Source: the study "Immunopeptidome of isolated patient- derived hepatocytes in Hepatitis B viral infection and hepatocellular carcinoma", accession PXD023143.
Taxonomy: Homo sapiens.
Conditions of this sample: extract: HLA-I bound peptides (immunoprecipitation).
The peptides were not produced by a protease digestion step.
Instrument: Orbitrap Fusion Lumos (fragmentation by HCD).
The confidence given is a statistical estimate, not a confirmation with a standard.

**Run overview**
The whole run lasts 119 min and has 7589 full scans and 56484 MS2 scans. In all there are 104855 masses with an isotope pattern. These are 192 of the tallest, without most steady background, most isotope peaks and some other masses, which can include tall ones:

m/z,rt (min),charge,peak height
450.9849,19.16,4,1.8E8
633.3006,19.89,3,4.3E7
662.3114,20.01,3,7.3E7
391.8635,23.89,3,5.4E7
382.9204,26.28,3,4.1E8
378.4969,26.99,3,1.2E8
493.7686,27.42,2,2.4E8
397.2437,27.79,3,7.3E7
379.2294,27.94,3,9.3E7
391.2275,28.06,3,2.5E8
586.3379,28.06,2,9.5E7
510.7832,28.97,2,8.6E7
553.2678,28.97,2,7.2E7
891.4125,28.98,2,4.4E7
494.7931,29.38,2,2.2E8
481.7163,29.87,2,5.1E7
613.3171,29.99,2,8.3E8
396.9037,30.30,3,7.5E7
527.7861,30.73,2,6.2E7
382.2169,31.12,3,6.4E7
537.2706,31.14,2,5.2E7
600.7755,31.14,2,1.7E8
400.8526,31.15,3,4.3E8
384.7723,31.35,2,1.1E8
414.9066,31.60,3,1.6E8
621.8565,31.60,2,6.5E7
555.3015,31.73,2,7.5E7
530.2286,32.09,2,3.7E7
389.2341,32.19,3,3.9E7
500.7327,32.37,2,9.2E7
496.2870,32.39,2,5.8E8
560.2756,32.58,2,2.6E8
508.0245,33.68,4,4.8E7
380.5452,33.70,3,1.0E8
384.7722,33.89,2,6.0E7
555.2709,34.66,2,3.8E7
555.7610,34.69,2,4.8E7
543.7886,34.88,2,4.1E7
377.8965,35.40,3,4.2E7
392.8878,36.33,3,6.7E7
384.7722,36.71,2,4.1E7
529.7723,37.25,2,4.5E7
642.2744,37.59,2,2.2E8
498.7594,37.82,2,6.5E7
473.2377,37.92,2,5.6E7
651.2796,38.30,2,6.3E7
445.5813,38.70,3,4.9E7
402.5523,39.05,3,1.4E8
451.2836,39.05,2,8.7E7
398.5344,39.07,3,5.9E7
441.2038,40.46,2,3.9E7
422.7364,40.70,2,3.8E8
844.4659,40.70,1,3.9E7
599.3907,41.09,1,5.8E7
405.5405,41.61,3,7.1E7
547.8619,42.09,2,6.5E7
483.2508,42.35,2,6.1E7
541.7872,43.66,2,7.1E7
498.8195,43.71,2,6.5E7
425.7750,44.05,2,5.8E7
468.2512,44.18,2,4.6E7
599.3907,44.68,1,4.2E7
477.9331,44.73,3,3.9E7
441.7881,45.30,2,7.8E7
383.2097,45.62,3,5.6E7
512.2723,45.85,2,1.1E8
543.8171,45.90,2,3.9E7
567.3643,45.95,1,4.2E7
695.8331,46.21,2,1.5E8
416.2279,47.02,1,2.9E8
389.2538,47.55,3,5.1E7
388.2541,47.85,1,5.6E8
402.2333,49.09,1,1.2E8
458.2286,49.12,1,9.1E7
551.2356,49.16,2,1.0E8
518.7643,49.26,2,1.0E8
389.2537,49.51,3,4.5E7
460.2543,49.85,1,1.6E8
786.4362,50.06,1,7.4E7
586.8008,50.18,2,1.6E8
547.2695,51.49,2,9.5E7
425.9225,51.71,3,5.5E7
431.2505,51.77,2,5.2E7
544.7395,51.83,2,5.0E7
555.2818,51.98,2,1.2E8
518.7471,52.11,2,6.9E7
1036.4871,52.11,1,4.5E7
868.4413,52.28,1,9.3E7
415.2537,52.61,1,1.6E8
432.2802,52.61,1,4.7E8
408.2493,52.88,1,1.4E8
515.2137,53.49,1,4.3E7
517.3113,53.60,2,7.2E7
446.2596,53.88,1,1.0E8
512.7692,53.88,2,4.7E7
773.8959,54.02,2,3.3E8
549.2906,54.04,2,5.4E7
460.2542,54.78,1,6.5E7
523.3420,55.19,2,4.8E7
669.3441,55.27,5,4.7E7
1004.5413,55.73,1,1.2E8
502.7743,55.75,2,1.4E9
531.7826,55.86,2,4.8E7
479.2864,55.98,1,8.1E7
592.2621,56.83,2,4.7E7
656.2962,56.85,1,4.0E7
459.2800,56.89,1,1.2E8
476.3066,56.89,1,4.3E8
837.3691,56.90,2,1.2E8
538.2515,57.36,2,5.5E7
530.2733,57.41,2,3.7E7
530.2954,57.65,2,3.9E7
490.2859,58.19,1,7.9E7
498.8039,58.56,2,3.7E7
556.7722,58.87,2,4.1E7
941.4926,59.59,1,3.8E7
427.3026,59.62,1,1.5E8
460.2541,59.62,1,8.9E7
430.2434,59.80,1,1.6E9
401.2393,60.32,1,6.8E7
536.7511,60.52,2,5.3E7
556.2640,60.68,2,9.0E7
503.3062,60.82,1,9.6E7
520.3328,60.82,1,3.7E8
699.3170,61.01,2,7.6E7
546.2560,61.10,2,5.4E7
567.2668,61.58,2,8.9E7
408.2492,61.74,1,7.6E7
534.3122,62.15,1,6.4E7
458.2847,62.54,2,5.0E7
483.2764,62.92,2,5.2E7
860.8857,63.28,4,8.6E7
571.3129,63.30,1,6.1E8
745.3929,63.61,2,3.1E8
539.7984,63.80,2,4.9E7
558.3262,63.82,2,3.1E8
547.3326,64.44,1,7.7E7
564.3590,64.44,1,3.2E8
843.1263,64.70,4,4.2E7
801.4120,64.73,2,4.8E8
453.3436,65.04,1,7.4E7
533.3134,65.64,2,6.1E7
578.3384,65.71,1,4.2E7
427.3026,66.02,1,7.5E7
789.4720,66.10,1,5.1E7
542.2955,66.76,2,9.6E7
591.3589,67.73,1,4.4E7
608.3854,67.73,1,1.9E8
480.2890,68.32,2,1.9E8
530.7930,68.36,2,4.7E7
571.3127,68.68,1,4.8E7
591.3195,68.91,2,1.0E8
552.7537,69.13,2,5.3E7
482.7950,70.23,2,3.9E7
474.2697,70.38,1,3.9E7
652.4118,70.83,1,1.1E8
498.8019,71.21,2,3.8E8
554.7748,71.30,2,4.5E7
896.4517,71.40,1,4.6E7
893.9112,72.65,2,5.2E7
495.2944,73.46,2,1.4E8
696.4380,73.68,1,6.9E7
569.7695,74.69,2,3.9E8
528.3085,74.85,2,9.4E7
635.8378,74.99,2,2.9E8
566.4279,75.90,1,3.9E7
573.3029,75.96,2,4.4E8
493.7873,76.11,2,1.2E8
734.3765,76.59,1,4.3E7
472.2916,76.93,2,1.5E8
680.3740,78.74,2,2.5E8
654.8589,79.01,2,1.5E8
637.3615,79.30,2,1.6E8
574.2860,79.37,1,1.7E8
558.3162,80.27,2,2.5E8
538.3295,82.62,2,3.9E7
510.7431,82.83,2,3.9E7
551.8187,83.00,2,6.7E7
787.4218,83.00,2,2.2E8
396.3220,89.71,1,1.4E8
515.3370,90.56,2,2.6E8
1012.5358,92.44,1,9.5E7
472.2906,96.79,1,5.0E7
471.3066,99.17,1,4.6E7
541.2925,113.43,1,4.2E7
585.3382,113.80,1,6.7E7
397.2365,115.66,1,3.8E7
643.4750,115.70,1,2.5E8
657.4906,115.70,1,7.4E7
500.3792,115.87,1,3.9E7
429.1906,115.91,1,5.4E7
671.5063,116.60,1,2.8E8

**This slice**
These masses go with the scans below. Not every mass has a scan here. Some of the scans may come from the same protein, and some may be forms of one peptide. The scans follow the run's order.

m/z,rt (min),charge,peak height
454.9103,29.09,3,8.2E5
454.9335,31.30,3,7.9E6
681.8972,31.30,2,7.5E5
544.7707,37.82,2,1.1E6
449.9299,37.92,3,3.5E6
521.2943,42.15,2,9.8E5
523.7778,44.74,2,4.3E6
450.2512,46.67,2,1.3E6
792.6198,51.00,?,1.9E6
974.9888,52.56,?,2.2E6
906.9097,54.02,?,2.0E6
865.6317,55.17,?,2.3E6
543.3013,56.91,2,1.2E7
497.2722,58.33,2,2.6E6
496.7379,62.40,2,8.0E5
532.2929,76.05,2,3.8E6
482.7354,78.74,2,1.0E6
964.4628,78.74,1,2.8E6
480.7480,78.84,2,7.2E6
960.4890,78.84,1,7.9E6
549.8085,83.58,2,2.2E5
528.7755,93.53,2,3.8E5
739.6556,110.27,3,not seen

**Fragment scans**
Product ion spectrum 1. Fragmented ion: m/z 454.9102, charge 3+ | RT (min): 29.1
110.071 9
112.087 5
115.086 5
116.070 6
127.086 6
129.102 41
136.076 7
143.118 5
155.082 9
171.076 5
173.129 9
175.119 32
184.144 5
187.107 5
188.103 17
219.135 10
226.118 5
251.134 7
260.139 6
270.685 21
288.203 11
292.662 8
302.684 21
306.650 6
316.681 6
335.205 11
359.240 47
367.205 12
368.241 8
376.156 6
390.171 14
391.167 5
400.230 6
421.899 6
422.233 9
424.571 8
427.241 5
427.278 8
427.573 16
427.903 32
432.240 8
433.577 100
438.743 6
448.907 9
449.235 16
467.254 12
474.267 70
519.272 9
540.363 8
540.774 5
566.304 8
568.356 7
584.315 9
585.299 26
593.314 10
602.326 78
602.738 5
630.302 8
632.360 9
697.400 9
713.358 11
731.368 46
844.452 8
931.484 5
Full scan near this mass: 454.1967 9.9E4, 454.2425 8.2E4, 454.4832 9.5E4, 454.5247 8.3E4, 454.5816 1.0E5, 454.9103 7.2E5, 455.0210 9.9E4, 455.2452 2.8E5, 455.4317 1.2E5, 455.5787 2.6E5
Hits:
1. RM[+15.9949]KSLEQDALR (near certain)
Peak identities:
y1 +R	175.119
y2 +L	288.203
y3 +A	359.240
y4 +D	474.267
y5 +Q	602.326
y6 +E	731.368
y7 +L	844.452
y8 +S	931.484
b3 +RM[+15.9949]K	432.240
b4 +S	519.272
b4++	260.139
b5 +L	632.360
b5++	316.681
y5-H2O	584.315
y5-NH3	585.299
y5-H2O++	292.662
y6-H2O	713.358
b3-CH4SO	368.241
b4-H2O++	251.134
b5-CH4SO	568.356
b6-CH4SO	697.400
parent-CH4SO+++	433.577
parent-H2O+++	448.907
parent-NH3+++	449.235
immonium R-NH3	112.087

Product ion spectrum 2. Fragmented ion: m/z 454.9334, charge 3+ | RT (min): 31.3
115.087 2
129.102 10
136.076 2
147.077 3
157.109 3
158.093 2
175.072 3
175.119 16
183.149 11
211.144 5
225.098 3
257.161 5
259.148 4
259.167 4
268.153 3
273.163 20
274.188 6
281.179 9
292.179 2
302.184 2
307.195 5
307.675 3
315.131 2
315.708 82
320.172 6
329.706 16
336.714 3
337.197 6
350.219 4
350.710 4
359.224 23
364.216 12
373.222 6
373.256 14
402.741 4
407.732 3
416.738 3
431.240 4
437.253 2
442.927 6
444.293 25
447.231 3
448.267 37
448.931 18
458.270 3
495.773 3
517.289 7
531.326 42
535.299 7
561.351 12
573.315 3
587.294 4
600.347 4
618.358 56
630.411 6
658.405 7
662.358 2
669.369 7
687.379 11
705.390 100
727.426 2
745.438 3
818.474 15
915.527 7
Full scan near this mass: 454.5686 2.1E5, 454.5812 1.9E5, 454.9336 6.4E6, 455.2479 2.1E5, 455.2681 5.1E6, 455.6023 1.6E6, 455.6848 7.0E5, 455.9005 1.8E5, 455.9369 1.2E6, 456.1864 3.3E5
Hits:
1. RYKPLSSSAVVR (near certain)
Peak identities:
y1 +R	175.119
y2 +V	274.188
y3 +V	373.256
y4 +A	444.293
y5 +S	531.326
y6 +S	618.358
y7 +S	705.390
y8 +L	818.474
y9 +P	915.527
y9++	458.270
b2 +RY	320.172
b3 +K	448.267
b4++ +P	273.163
b5 +L	658.405
b5++	329.706
b6 +S	745.438
b6++	373.222
b7++ +S	416.738
b9++ +SA	495.773
y1-H2O	157.109
y1-NH3	158.093
y2-NH3	257.161
y6-H2O	600.347
y7-H2O	687.379
b3-NH3	431.240
b6-H2O	727.426
b6-H2O++	364.216
b7-H2O++	407.732
a2	292.179
a5	630.411
parent-H2O+++	448.931
internal-SS-CO	147.077
internal-SS	175.072
internal-PL-CO	183.149
internal-PL	211.144
immonium Y	136.076

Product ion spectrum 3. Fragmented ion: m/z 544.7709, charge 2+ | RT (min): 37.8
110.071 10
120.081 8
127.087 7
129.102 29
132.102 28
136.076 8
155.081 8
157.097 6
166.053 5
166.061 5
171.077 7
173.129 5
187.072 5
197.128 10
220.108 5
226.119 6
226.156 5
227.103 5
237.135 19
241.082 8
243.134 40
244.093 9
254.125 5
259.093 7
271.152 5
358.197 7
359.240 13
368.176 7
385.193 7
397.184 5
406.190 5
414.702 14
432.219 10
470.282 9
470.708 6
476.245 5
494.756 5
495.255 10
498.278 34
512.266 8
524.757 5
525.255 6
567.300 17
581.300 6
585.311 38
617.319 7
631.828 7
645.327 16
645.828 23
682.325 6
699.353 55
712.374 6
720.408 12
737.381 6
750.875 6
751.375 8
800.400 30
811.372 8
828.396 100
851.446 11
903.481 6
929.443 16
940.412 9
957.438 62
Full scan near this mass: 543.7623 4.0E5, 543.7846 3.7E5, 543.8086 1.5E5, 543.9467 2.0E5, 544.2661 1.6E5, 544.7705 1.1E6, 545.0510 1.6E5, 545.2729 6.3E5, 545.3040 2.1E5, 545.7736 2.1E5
Hits:
1. NRNLSNEEL (near certain)
Peak identities:
y1 +L	132.102
b2 +NR	271.152
b3 +N	385.193
b4 +L	498.278
b5 +S	585.311
b6 +N	699.353
b7 +E	828.396
b7++	414.702
b8 +E	957.438
y2-H2O	243.134
b2-NH3	254.125
b5-H2O	567.300
b6-NH3	682.325
b7-NH3	811.372
b7-NH3++	406.190
b8-NH3	940.412
b8-NH3++	470.708
a4	470.282
a7	800.400
a8	929.443
internal-EE-H2O	241.082
internal-NE	244.093
internal-EE	259.093

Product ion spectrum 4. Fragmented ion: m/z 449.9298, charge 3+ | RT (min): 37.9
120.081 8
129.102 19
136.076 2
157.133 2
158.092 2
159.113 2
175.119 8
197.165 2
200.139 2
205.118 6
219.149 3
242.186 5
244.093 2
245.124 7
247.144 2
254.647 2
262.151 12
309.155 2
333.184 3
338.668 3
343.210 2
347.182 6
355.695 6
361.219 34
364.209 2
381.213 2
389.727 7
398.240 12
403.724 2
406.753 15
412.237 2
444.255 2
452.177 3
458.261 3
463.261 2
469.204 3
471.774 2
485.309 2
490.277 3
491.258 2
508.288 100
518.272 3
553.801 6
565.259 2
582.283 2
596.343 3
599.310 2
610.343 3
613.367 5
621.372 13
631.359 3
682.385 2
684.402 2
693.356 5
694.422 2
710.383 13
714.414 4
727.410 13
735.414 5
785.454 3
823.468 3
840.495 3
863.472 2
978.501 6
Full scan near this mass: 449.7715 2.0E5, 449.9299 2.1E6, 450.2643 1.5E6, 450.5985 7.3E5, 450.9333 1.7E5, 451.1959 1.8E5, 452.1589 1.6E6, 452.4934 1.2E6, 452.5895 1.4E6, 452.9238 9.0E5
Hits:
1. KLKDQNIFVSR (near certain)
Peak identities:
y1 +R	175.119
y2 +S	262.151
y3 +V	361.219
y4 +F	508.288
y4++	254.647
y5 +I	621.372
y6 +N	735.414
y7 +Q	863.472
y8 +D	978.501
y9++ +K	553.801
y10++ +L	610.343
b2 +KL	242.186
b4 +KD	485.309
b5 +Q	613.367
b6 +N	727.410
b6++	364.209
b7 +I	840.495
y1-NH3	158.092
y2-NH3	245.124
y3-H2O	343.210
y4-H2O	490.277
y4-NH3	491.258
b5-NH3	596.343
b6-NH3	710.383
b6-NH3++	355.695
b7-NH3	823.468
b7-NH3++	412.237
parent-NH3+++	444.255
internal-FV-CO	219.149
internal-DQ	244.093
internal-FV	247.144
immonium F	120.081
Likely co-fragmented peptide: LAKQPGVSV, charge 2, m/z 449.77; its peaks: y2 205.118, y5 458.261, b7 694.422, y7 714.414, y8 785.454

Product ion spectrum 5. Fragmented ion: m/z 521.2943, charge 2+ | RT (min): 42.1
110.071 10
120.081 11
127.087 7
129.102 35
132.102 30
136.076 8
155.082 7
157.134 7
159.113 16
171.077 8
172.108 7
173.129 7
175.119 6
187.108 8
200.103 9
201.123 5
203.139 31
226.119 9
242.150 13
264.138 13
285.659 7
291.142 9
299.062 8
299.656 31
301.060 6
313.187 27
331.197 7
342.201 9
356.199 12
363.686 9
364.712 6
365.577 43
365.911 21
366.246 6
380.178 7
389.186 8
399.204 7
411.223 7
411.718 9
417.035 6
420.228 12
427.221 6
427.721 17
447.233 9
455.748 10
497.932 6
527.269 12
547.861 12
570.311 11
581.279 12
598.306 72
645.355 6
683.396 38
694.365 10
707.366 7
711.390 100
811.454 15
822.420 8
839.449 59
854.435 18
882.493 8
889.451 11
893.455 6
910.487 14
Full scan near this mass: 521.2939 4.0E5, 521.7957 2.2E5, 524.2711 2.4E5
Hits:
1. QRNQAIQAL (near certain)
Peak identities:
y1 +L	132.102
y2 +A	203.139
y3 +Q	331.197
b4	527.269
b4++	264.138
b5 +A	598.306
b5++	299.656
b6 +I	711.390
b6++	356.199
b7 +Q	839.449
b7++	420.228
b8 +A	910.487
b8++	455.748
y3-H2O	313.187
b5-NH3	581.279
b5-NH3++	291.142
b6-NH3	694.365
b7-NH3	822.420
b7-H2O++	411.223
b7-NH3++	411.718
b8-NH3	893.455
b8-NH3++	447.233
a5	570.311
a6	683.396
a7	811.454
a8	882.493
internal-QA-CO	172.108
internal-QA	200.103
internal-IQ	242.150

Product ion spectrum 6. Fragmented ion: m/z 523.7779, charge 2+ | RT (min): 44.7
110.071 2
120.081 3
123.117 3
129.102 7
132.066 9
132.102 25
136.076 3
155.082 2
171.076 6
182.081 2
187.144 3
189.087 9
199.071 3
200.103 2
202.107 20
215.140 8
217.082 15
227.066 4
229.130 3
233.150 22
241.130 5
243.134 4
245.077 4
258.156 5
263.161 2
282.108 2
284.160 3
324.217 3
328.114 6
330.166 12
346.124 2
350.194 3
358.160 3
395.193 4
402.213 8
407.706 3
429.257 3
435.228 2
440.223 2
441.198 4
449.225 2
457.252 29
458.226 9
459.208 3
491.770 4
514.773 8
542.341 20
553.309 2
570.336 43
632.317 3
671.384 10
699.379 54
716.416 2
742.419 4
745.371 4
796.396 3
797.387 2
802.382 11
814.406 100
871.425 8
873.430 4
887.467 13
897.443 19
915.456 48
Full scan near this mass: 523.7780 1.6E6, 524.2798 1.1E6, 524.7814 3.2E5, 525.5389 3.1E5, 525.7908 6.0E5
Hits:
1. TRAQIEDTL (near certain)
Peak identities:
y1 +L	132.102
y2 +T	233.150
b2 +TR	258.156
b4 +AQ	457.252
b4++	229.130
b5 +I	570.336
b6 +E	699.379
b6++	350.194
b7 +D	814.406
b7++	407.706
b8 +T	915.456
b8++	458.226
y2-H2O	215.140
y3-H2O	330.166
y4-H2O	459.208
b2-NH3	241.130
b4-NH3	440.223
b5-NH3	553.309
b7-H2O	796.396
b7-NH3	797.387
b8-H2O	897.443
b8-H2O++	449.225
a4	429.257
a5	542.341
a6	671.384
parent-H2O++	514.773
internal-DT-CO	189.087
internal-DT-H2O	199.071
internal-AQ	200.103
internal-DT	217.082
internal-ED-H2O	227.066
internal-IE	243.134
internal-ED	245.077
internal-EDT-H2O	328.114
internal-EDT	346.124
internal-IED	358.160

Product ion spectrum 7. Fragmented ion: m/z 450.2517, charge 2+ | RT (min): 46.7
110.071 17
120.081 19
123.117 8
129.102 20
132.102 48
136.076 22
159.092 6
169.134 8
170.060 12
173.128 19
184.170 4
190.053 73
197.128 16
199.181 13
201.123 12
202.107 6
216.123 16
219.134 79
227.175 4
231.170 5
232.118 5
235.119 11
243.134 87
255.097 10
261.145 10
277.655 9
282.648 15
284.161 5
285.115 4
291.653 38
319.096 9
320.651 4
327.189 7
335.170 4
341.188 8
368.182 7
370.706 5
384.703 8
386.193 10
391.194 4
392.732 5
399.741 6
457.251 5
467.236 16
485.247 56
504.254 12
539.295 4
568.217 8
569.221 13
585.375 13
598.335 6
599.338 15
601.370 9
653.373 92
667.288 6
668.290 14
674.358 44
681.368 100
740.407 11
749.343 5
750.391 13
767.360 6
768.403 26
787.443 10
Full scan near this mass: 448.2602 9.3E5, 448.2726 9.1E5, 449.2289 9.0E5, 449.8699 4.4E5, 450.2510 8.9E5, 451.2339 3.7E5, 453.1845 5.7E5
Hits:
1. SRGPSPVSL (very likely)
Peak identities:
y1 +L	132.102
y2 +S	219.134
y6	599.338
b5	485.247
b6++ +P	291.653
b7 +V	681.368
b7++	341.188
b8 +S	768.403
b8++	384.703
y2-H2O	201.123
b5-H2O	467.236
b6-H2O++	282.648
b8-H2O	750.391
a5	457.251
a7	653.373
a8	740.407
internal-SPV	284.161

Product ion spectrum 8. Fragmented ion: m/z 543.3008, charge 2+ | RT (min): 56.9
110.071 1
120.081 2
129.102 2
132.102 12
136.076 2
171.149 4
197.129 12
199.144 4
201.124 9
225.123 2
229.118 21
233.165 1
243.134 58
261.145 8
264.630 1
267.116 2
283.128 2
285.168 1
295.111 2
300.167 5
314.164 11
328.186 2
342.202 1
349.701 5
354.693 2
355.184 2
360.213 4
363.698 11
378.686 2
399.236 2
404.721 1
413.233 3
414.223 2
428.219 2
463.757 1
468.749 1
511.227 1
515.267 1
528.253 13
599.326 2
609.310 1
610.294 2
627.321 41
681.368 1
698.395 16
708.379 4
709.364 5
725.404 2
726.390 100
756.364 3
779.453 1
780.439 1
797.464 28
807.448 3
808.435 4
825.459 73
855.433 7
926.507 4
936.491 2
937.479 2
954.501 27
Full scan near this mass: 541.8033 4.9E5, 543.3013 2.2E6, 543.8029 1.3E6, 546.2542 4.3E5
Hits:
1. QRNEVVVEL (near certain)
Peak identities:
y1 +L	132.102
y2 +E	261.145
y3 +V	360.213
b2 +QR	285.168
b4 +NE	528.253
b4++	264.630
b5 +V	627.321
b5++	314.164
b6 +V	726.390
b6++	363.698
b7 +V	825.459
b7++	413.233
b8 +E	954.501
y2-H2O	243.134
y3-H2O	342.202
b4-NH3	511.227
b5-H2O	609.310
b5-NH3	610.294
b6-H2O	708.379
b6-NH3	709.364
b6-H2O++	354.693
b6-NH3++	355.184
b7-H2O	807.448
b7-NH3	808.435
b7-NH3++	404.721
b8-H2O	936.491
b8-NH3	937.479
b8-H2O++	468.749
a5	599.326
a6	698.395
a7	797.464
a8	926.507
internal-VV-CO	171.149
internal-VV	199.144
internal-EV-CO	201.124
internal-EV	229.118
internal-EVV	328.186

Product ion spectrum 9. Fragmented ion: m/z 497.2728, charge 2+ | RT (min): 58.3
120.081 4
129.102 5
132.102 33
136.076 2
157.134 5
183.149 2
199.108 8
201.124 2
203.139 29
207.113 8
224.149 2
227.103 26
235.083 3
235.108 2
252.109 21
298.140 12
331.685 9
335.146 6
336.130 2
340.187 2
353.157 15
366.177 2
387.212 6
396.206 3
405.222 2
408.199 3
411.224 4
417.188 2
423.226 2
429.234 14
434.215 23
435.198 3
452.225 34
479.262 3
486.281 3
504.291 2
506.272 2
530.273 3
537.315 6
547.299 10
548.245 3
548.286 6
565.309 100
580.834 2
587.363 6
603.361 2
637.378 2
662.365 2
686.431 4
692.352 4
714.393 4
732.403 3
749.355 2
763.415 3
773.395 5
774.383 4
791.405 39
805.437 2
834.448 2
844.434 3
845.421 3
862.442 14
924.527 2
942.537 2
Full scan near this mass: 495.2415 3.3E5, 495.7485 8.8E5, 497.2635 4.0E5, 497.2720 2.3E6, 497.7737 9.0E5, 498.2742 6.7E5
Hits:
1. NHTVLPEAL (near certain)
Peak identities:
y1 +L	132.102
y2 +A	203.139
y4 +PE	429.234
b2 +NH	252.109
b3 +T	353.157
b4 +V	452.225
b5 +L	565.309
b6 +P	662.365
b6++	331.685
b7 +E	791.405
b7++	396.206
b8 +A	862.442
y4-H2O	411.224
b2-NH3	235.083
b3-H2O	335.146
b3-NH3	336.130
b4-H2O	434.215
b4-NH3	435.198
b5-H2O	547.299
b5-NH3	548.286
b7-H2O	773.395
b7-NH3	774.383
b8-H2O	844.434
b8-NH3	845.421
a5	537.315
a7	763.415
a8	834.448
internal-PE-CO	199.108
internal-TV	201.124
internal-PE	227.103
internal-PEA	298.140
internal-LPE	340.187
Likely co-fragmented peptide: RTFTWLVGKINR, charge 3, m/z 497.62; its peaks: b3 405.222, b4 506.272, y5 587.363, y6 686.431, b5 692.352, b6 805.437

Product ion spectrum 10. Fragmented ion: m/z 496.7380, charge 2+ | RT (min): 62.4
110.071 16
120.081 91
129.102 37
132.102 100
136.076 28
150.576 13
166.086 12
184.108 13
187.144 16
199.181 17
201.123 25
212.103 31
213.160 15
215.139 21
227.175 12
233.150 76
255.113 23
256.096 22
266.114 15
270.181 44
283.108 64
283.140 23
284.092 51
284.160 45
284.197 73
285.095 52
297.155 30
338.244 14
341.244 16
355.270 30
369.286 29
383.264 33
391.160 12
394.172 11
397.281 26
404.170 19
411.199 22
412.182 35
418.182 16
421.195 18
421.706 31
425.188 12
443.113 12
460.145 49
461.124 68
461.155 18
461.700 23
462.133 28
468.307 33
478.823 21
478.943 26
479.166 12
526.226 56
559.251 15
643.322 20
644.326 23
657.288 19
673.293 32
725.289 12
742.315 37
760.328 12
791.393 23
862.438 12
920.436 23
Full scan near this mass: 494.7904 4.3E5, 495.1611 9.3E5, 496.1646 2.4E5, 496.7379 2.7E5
Hits:
1. NPAQDFSTL (near certain)
Peak identities:
y1 +L	132.102
y2 +T	233.150
b2 +NP	212.103
b3 +A	283.140
b4 +Q	411.199
b5 +D	526.226
b6 +F	673.293
b7 +S	760.328
y2-H2O	215.139
b3-NH3	266.114
b4-NH3	394.172
b7-H2O	742.315
a2	184.108
internal-PAQ	297.155
internal-QDF	391.160
internal-PAQD	412.182
internal-PAQDF	559.251
immonium F	120.081

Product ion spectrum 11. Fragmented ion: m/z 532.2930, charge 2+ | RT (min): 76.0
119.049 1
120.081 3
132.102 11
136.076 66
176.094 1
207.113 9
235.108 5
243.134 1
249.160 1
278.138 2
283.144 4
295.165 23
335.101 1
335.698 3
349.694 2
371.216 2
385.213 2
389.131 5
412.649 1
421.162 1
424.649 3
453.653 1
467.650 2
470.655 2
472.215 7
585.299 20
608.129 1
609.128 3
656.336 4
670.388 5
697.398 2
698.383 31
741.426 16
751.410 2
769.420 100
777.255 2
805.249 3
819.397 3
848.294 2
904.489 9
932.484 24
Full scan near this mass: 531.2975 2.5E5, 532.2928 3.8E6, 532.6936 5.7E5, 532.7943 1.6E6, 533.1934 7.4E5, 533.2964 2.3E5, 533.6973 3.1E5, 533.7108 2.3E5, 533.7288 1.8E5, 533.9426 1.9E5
Hits:
1. ERADLIAYL (near certain)
Peak identities:
y1 +L	132.102
y2 +Y	295.165
b4	472.215
b5 +L	585.299
b6 +I	698.383
b6++	349.694
b7 +A	769.420
b7++	385.213
b8 +Y	932.484
b7-H2O	751.410
a6	670.388
a7	741.426
a8	904.489
internal-AY-CO	207.113
internal-AY	235.108
immonium Y	136.076

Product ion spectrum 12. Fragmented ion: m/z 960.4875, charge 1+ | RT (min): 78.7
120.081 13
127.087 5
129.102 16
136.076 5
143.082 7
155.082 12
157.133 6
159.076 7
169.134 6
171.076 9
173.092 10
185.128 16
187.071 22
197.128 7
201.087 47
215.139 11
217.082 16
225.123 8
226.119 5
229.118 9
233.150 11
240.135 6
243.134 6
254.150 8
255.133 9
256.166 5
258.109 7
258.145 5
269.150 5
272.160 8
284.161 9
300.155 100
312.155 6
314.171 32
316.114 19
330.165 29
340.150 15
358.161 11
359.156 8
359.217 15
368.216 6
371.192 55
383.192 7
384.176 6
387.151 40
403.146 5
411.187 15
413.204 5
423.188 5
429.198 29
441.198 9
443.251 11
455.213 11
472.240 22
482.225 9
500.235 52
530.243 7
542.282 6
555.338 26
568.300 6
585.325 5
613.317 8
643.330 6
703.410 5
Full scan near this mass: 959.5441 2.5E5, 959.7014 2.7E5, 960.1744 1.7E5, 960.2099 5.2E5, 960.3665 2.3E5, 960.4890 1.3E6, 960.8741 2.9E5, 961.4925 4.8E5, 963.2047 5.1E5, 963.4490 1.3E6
Hits:
1. DAIAELDTL (very likely)
Peak identities:
y2 +TL	233.150
b2 +DA	187.071
b3 +I	300.155
b4 +A	371.192
b5 +E	500.235
b6 +L	613.317
y2-H2O	215.139
y3-H2O	330.165
y4-H2O	443.251
y6-H2O	643.330
b5-H2O	482.225
a2	159.076
a3	272.160
a5	472.240
a6	585.325
internal-AIA	256.166
internal-IAE	314.171
internal-ELD-H2O	340.150
internal-ELD	358.161
internal-AELD	429.198

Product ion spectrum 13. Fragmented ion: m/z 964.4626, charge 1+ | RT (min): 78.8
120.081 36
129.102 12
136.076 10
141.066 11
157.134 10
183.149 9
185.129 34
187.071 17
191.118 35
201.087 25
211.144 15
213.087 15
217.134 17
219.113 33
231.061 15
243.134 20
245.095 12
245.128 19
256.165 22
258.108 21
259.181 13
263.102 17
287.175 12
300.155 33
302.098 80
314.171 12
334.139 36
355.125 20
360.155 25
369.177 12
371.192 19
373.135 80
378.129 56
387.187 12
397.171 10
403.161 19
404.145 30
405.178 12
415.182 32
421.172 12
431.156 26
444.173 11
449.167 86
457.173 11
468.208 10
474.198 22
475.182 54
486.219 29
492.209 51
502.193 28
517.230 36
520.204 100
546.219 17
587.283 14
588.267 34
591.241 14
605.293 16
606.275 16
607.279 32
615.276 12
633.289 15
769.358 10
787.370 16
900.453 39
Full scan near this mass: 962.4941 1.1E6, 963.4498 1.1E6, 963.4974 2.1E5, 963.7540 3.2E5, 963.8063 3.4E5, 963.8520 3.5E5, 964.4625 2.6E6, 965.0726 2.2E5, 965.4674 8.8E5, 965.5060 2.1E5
Hits:
1. AFDDAIAEL (very likely)
Peak identities:
b2 +AF	219.113
b3 +D	334.139
b4 +D	449.167
b5 +A	520.204
b6 +I	633.289
y2-H2O	243.134
y3-H2O	314.171
b4-H2O	431.156
b5-H2O	502.193
b6-H2O	615.276
a2	191.118
a4	421.172
a5	492.209
a6	605.293
internal-AIA	256.165
internal-DAI	300.155
internal-DDA	302.098
internal-DAIA	371.192
internal-FDD	378.129
internal-DDAI	415.182
immonium F	120.081

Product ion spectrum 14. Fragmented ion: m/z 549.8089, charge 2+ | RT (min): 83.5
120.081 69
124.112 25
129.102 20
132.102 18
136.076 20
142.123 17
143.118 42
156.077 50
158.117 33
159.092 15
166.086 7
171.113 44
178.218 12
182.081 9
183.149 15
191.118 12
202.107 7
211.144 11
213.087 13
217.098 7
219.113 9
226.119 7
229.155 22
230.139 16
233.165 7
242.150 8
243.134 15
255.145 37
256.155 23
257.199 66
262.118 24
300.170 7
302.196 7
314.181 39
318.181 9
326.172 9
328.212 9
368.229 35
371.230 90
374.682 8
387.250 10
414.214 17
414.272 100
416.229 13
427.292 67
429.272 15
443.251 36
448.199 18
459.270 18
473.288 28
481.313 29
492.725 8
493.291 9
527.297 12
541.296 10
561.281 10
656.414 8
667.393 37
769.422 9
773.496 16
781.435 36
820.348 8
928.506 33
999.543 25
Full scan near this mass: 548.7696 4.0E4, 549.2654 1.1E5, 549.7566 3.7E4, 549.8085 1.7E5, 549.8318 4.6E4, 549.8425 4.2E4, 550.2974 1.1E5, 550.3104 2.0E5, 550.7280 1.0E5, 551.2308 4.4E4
Hits:
1. VAFNWIIVH (near certain)
Peak identities:
y1 +H	156.077
y2 +V	255.145
y3 +I	368.229
y4 +I	481.313
y5 +W	667.393
y6 +N	781.435
y7 +F	928.506
y8 +A	999.543
b2 +VA	171.113
b3 +F	318.181
b3-H2O	300.170
b4-H2O	414.214
a2	143.118
parent-NH3++	541.296
internal-FNW	448.199
internal-NWII	527.297
internal-FNWI	561.281
immonium F	120.081
immonium W	159.092

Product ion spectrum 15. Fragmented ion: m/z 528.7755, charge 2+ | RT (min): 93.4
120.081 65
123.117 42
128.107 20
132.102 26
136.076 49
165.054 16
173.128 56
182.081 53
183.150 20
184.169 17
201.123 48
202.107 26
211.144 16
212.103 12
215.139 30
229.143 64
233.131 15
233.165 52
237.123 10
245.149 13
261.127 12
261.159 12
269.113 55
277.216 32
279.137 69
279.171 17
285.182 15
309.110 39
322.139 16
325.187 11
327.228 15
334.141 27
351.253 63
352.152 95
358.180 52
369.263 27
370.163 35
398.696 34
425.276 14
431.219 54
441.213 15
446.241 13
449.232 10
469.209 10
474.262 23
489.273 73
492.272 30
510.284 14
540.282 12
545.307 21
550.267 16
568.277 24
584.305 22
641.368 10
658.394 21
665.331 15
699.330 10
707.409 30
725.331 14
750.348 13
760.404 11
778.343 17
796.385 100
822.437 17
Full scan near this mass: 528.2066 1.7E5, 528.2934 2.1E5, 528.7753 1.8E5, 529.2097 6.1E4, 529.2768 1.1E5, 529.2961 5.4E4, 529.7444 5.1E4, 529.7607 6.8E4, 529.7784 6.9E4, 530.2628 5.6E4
Hits:
1. VTYGFPIM[+15.9949]L (near certain)
Peak identities:
y1 +L	132.102
y2 +M[+15.9949]	279.137
y4 +PI	489.273
b2 +VT	201.123
b5 +YGF	568.277
b6 +P	665.331
y2-CH4SO	215.139
y2-H2O	261.127
y4-CH4SO	425.276
b5-H2O	550.267
b7-H2O	760.404
a2	173.128
a5	540.282
internal-TYG	322.139
internal-PIM[+15.9949]	358.180
internal-TYGF	469.209
immonium F	120.081
immonium Y	136.076

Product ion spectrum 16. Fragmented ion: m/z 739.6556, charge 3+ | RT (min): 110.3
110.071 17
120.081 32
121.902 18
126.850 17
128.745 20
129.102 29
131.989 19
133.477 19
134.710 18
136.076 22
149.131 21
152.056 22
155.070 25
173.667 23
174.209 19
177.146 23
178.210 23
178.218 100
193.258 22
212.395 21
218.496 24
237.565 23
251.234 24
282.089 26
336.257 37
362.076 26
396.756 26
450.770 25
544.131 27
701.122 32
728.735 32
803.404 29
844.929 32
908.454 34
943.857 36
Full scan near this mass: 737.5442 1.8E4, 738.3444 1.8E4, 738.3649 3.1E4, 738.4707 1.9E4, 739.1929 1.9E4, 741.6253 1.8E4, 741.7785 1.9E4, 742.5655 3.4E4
Hits: no confident match

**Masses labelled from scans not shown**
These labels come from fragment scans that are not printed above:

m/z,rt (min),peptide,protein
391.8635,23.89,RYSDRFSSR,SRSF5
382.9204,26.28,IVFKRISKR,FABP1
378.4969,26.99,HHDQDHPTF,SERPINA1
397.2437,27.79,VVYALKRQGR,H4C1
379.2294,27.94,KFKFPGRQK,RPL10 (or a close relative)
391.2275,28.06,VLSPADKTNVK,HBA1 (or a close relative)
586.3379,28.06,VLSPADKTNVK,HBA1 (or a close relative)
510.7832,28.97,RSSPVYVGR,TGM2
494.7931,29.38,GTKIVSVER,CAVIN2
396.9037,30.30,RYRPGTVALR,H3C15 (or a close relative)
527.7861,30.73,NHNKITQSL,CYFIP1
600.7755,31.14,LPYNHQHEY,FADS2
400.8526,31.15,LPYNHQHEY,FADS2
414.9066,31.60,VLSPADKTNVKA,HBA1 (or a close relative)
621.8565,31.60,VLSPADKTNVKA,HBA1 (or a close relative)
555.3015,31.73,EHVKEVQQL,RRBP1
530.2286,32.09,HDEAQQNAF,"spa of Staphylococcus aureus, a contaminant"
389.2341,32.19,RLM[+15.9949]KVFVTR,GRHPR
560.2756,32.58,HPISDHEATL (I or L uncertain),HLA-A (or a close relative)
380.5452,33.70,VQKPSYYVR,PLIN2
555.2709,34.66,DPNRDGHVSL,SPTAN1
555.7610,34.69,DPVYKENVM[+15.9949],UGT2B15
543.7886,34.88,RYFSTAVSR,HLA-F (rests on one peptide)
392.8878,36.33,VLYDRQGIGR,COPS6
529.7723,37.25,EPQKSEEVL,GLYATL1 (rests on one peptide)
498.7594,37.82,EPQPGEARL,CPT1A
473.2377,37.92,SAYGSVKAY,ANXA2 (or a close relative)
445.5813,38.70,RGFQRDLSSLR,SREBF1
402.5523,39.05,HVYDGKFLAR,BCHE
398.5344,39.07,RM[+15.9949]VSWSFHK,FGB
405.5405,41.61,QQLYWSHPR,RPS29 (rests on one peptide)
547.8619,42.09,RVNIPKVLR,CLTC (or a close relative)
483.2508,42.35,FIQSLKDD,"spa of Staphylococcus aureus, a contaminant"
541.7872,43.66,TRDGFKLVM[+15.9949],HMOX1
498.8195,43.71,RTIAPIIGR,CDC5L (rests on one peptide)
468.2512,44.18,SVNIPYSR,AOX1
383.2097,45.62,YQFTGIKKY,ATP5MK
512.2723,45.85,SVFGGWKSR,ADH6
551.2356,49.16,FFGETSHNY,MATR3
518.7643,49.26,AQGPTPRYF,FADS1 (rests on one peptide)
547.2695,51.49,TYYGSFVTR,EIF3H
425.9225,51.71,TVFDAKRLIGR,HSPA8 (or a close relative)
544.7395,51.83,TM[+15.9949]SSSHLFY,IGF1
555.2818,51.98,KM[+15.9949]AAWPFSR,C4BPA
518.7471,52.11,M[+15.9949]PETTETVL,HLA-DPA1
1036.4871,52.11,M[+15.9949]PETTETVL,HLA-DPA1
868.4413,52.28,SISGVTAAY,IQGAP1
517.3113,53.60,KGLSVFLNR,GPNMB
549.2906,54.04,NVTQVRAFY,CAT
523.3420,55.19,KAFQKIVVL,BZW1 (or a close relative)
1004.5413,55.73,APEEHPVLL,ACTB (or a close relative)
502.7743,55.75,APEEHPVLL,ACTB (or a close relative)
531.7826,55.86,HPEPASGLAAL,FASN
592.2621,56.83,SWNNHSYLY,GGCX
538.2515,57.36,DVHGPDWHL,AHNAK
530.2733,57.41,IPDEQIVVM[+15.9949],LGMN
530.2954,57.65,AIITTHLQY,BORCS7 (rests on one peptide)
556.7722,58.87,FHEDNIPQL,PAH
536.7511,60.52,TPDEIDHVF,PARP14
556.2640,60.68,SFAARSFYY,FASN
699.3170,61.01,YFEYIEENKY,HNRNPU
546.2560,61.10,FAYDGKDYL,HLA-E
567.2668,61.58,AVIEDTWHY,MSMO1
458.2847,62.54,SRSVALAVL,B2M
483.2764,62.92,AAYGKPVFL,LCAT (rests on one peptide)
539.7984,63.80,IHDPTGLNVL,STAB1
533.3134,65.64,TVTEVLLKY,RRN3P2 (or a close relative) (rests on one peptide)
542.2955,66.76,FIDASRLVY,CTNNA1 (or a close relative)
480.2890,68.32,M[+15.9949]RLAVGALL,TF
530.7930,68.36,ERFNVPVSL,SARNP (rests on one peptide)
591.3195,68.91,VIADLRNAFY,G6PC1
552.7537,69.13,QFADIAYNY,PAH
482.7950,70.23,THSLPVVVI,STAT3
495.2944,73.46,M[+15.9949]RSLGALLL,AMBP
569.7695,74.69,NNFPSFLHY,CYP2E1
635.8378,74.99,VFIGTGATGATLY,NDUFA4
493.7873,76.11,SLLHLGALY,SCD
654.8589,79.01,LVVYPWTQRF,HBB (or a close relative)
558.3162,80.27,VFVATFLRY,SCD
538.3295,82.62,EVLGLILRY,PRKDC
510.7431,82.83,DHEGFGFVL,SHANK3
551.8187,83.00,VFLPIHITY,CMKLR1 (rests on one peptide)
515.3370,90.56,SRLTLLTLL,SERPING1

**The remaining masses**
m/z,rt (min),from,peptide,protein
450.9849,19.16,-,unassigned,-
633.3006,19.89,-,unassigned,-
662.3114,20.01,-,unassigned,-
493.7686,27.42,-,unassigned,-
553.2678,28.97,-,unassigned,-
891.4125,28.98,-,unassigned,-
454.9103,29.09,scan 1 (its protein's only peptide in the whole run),RM[+15.9949]KSLEQDALR,SCRIB (rests on one peptide)
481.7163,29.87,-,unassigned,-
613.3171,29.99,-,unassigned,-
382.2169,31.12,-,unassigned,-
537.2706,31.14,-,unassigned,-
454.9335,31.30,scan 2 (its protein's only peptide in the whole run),RYKPLSSSAVVR,LRATD2 (rests on one peptide)
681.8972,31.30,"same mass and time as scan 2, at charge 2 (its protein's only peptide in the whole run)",RYKPLSSSAVVR,LRATD2 (rests on one peptide)
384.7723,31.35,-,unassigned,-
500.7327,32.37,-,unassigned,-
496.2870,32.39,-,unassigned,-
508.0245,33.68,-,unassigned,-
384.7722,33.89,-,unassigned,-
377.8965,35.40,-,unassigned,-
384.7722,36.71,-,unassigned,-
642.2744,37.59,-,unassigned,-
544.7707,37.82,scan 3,NRNLSNEEL,FCHO2
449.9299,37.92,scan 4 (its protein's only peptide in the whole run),KLKDQNIFVSR,RBM28 (rests on one peptide)
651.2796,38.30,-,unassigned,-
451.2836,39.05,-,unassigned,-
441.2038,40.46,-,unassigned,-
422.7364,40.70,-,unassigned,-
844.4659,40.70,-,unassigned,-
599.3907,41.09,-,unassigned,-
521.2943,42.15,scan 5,QRNQAIQAL,USP13
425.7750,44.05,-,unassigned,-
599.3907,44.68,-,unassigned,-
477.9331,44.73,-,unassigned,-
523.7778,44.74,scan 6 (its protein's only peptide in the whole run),TRAQIEDTL,CCDC124 (rests on one peptide)
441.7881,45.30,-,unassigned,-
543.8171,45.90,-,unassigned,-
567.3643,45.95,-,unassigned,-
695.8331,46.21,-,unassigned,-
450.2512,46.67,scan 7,SRGPSPVSL,FCHO2
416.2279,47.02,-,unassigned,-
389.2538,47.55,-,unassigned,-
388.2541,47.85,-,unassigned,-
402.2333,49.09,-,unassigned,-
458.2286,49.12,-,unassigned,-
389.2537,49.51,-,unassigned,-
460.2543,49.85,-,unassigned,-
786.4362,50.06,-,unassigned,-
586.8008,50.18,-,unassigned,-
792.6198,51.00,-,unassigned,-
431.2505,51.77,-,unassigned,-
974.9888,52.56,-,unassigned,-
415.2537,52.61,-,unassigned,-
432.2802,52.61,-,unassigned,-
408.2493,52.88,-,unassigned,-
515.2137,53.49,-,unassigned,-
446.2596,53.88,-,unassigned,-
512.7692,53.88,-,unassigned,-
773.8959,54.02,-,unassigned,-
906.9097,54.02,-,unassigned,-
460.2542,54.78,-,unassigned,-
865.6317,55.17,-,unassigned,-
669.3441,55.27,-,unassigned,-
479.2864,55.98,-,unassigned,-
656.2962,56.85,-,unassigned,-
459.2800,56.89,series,"probably a PEG-type polymer or detergent, one of a series with steps of C2H4O",-
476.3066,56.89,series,"probably a PEG-type polymer or detergent, one of a series with steps of C2H4O",-
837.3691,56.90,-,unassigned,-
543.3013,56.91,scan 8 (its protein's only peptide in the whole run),QRNEVVVEL,KPNA4 (rests on one peptide)
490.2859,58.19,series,"probably a PEG-type polymer or detergent, one of a series with steps of C2H4O",-
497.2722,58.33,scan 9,NHTVLPEAL,PYGL (or a close relative)
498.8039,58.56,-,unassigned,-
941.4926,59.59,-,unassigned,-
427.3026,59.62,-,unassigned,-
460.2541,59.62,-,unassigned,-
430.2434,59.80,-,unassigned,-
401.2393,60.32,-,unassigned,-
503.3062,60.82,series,"probably a PEG-type polymer or detergent, one of a series with steps of C2H4O",-
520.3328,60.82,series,"probably a PEG-type polymer or detergent, one of a series with steps of C2H4O",-
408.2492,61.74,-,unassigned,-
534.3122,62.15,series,"probably a PEG-type polymer or detergent, one of a series with steps of C2H4O",-
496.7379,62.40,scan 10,NPAQDFSTL,MED1
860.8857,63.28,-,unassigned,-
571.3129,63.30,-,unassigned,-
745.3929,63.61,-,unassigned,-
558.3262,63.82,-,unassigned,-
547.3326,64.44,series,"probably a PEG-type polymer or detergent, one of a series with steps of C2H4O",-
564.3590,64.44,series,"probably a PEG-type polymer or detergent, one of a series with steps of C2H4O",-
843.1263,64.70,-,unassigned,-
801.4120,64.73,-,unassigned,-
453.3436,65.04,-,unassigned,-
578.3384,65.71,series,"probably a PEG-type polymer or detergent, one of a series with steps of C2H4O",-
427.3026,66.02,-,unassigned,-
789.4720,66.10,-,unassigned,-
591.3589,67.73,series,"probably a PEG-type polymer or detergent, one of a series with steps of C2H4O",-
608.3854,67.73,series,"probably a PEG-type polymer or detergent, one of a series with steps of C2H4O",-
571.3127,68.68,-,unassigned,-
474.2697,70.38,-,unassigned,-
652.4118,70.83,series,"probably a PEG-type polymer or detergent, one of a series with steps of C2H4O",-
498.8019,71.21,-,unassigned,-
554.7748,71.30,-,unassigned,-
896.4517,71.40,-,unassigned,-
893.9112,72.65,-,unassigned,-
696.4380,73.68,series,"probably a PEG-type polymer or detergent, one of a series with steps of C2H4O",-
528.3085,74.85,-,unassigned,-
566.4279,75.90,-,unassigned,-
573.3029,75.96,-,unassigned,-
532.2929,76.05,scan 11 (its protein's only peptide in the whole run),ERADLIAYL,CYCS (rests on one peptide)
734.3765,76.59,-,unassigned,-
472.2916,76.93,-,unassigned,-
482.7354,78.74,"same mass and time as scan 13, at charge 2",AFDDAIAEL,YWHAH (or a close relative)
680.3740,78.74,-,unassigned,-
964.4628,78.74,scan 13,AFDDAIAEL,YWHAH (or a close relative)
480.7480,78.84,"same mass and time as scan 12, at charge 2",DAIAELDTL,YWHAH (or a close relative)
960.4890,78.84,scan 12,DAIAELDTL,YWHAH (or a close relative)
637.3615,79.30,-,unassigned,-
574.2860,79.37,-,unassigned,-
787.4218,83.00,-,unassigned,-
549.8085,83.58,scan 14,VAFNWIIVH,USP13
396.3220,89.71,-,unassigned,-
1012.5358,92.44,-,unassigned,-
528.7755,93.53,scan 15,VTYGFPIM[+15.9949]L,CLCN7
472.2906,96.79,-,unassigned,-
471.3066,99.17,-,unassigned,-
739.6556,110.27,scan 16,unassigned,-
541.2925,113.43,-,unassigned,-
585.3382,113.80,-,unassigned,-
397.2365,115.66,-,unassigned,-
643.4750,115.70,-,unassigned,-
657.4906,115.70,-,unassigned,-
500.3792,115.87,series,"probably a PEG-type polymer or detergent, one of a series with steps of C2H4O",-
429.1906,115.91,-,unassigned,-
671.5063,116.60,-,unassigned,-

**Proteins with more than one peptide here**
- Scans 3 and 7: 2 peptides of F-BAR domain only protein 2 (FCHO2, Q0JRZ9). These scans cover residues 399-407 and 529-537 of its 810 residues.
- Scans 5 and 14: 2 peptides of Ubiquitin carboxyl-terminal hydrolase 13 (USP13, Q92995). These scans cover residues 685-693 and 742-750 of its 863 residues.
- Scans 12 and 13: 2 peptides of 14-3-3 protein eta (YWHAH, Q04917). These scans cover residues 200-211 of its 246 residues. Each could also come from a close relative.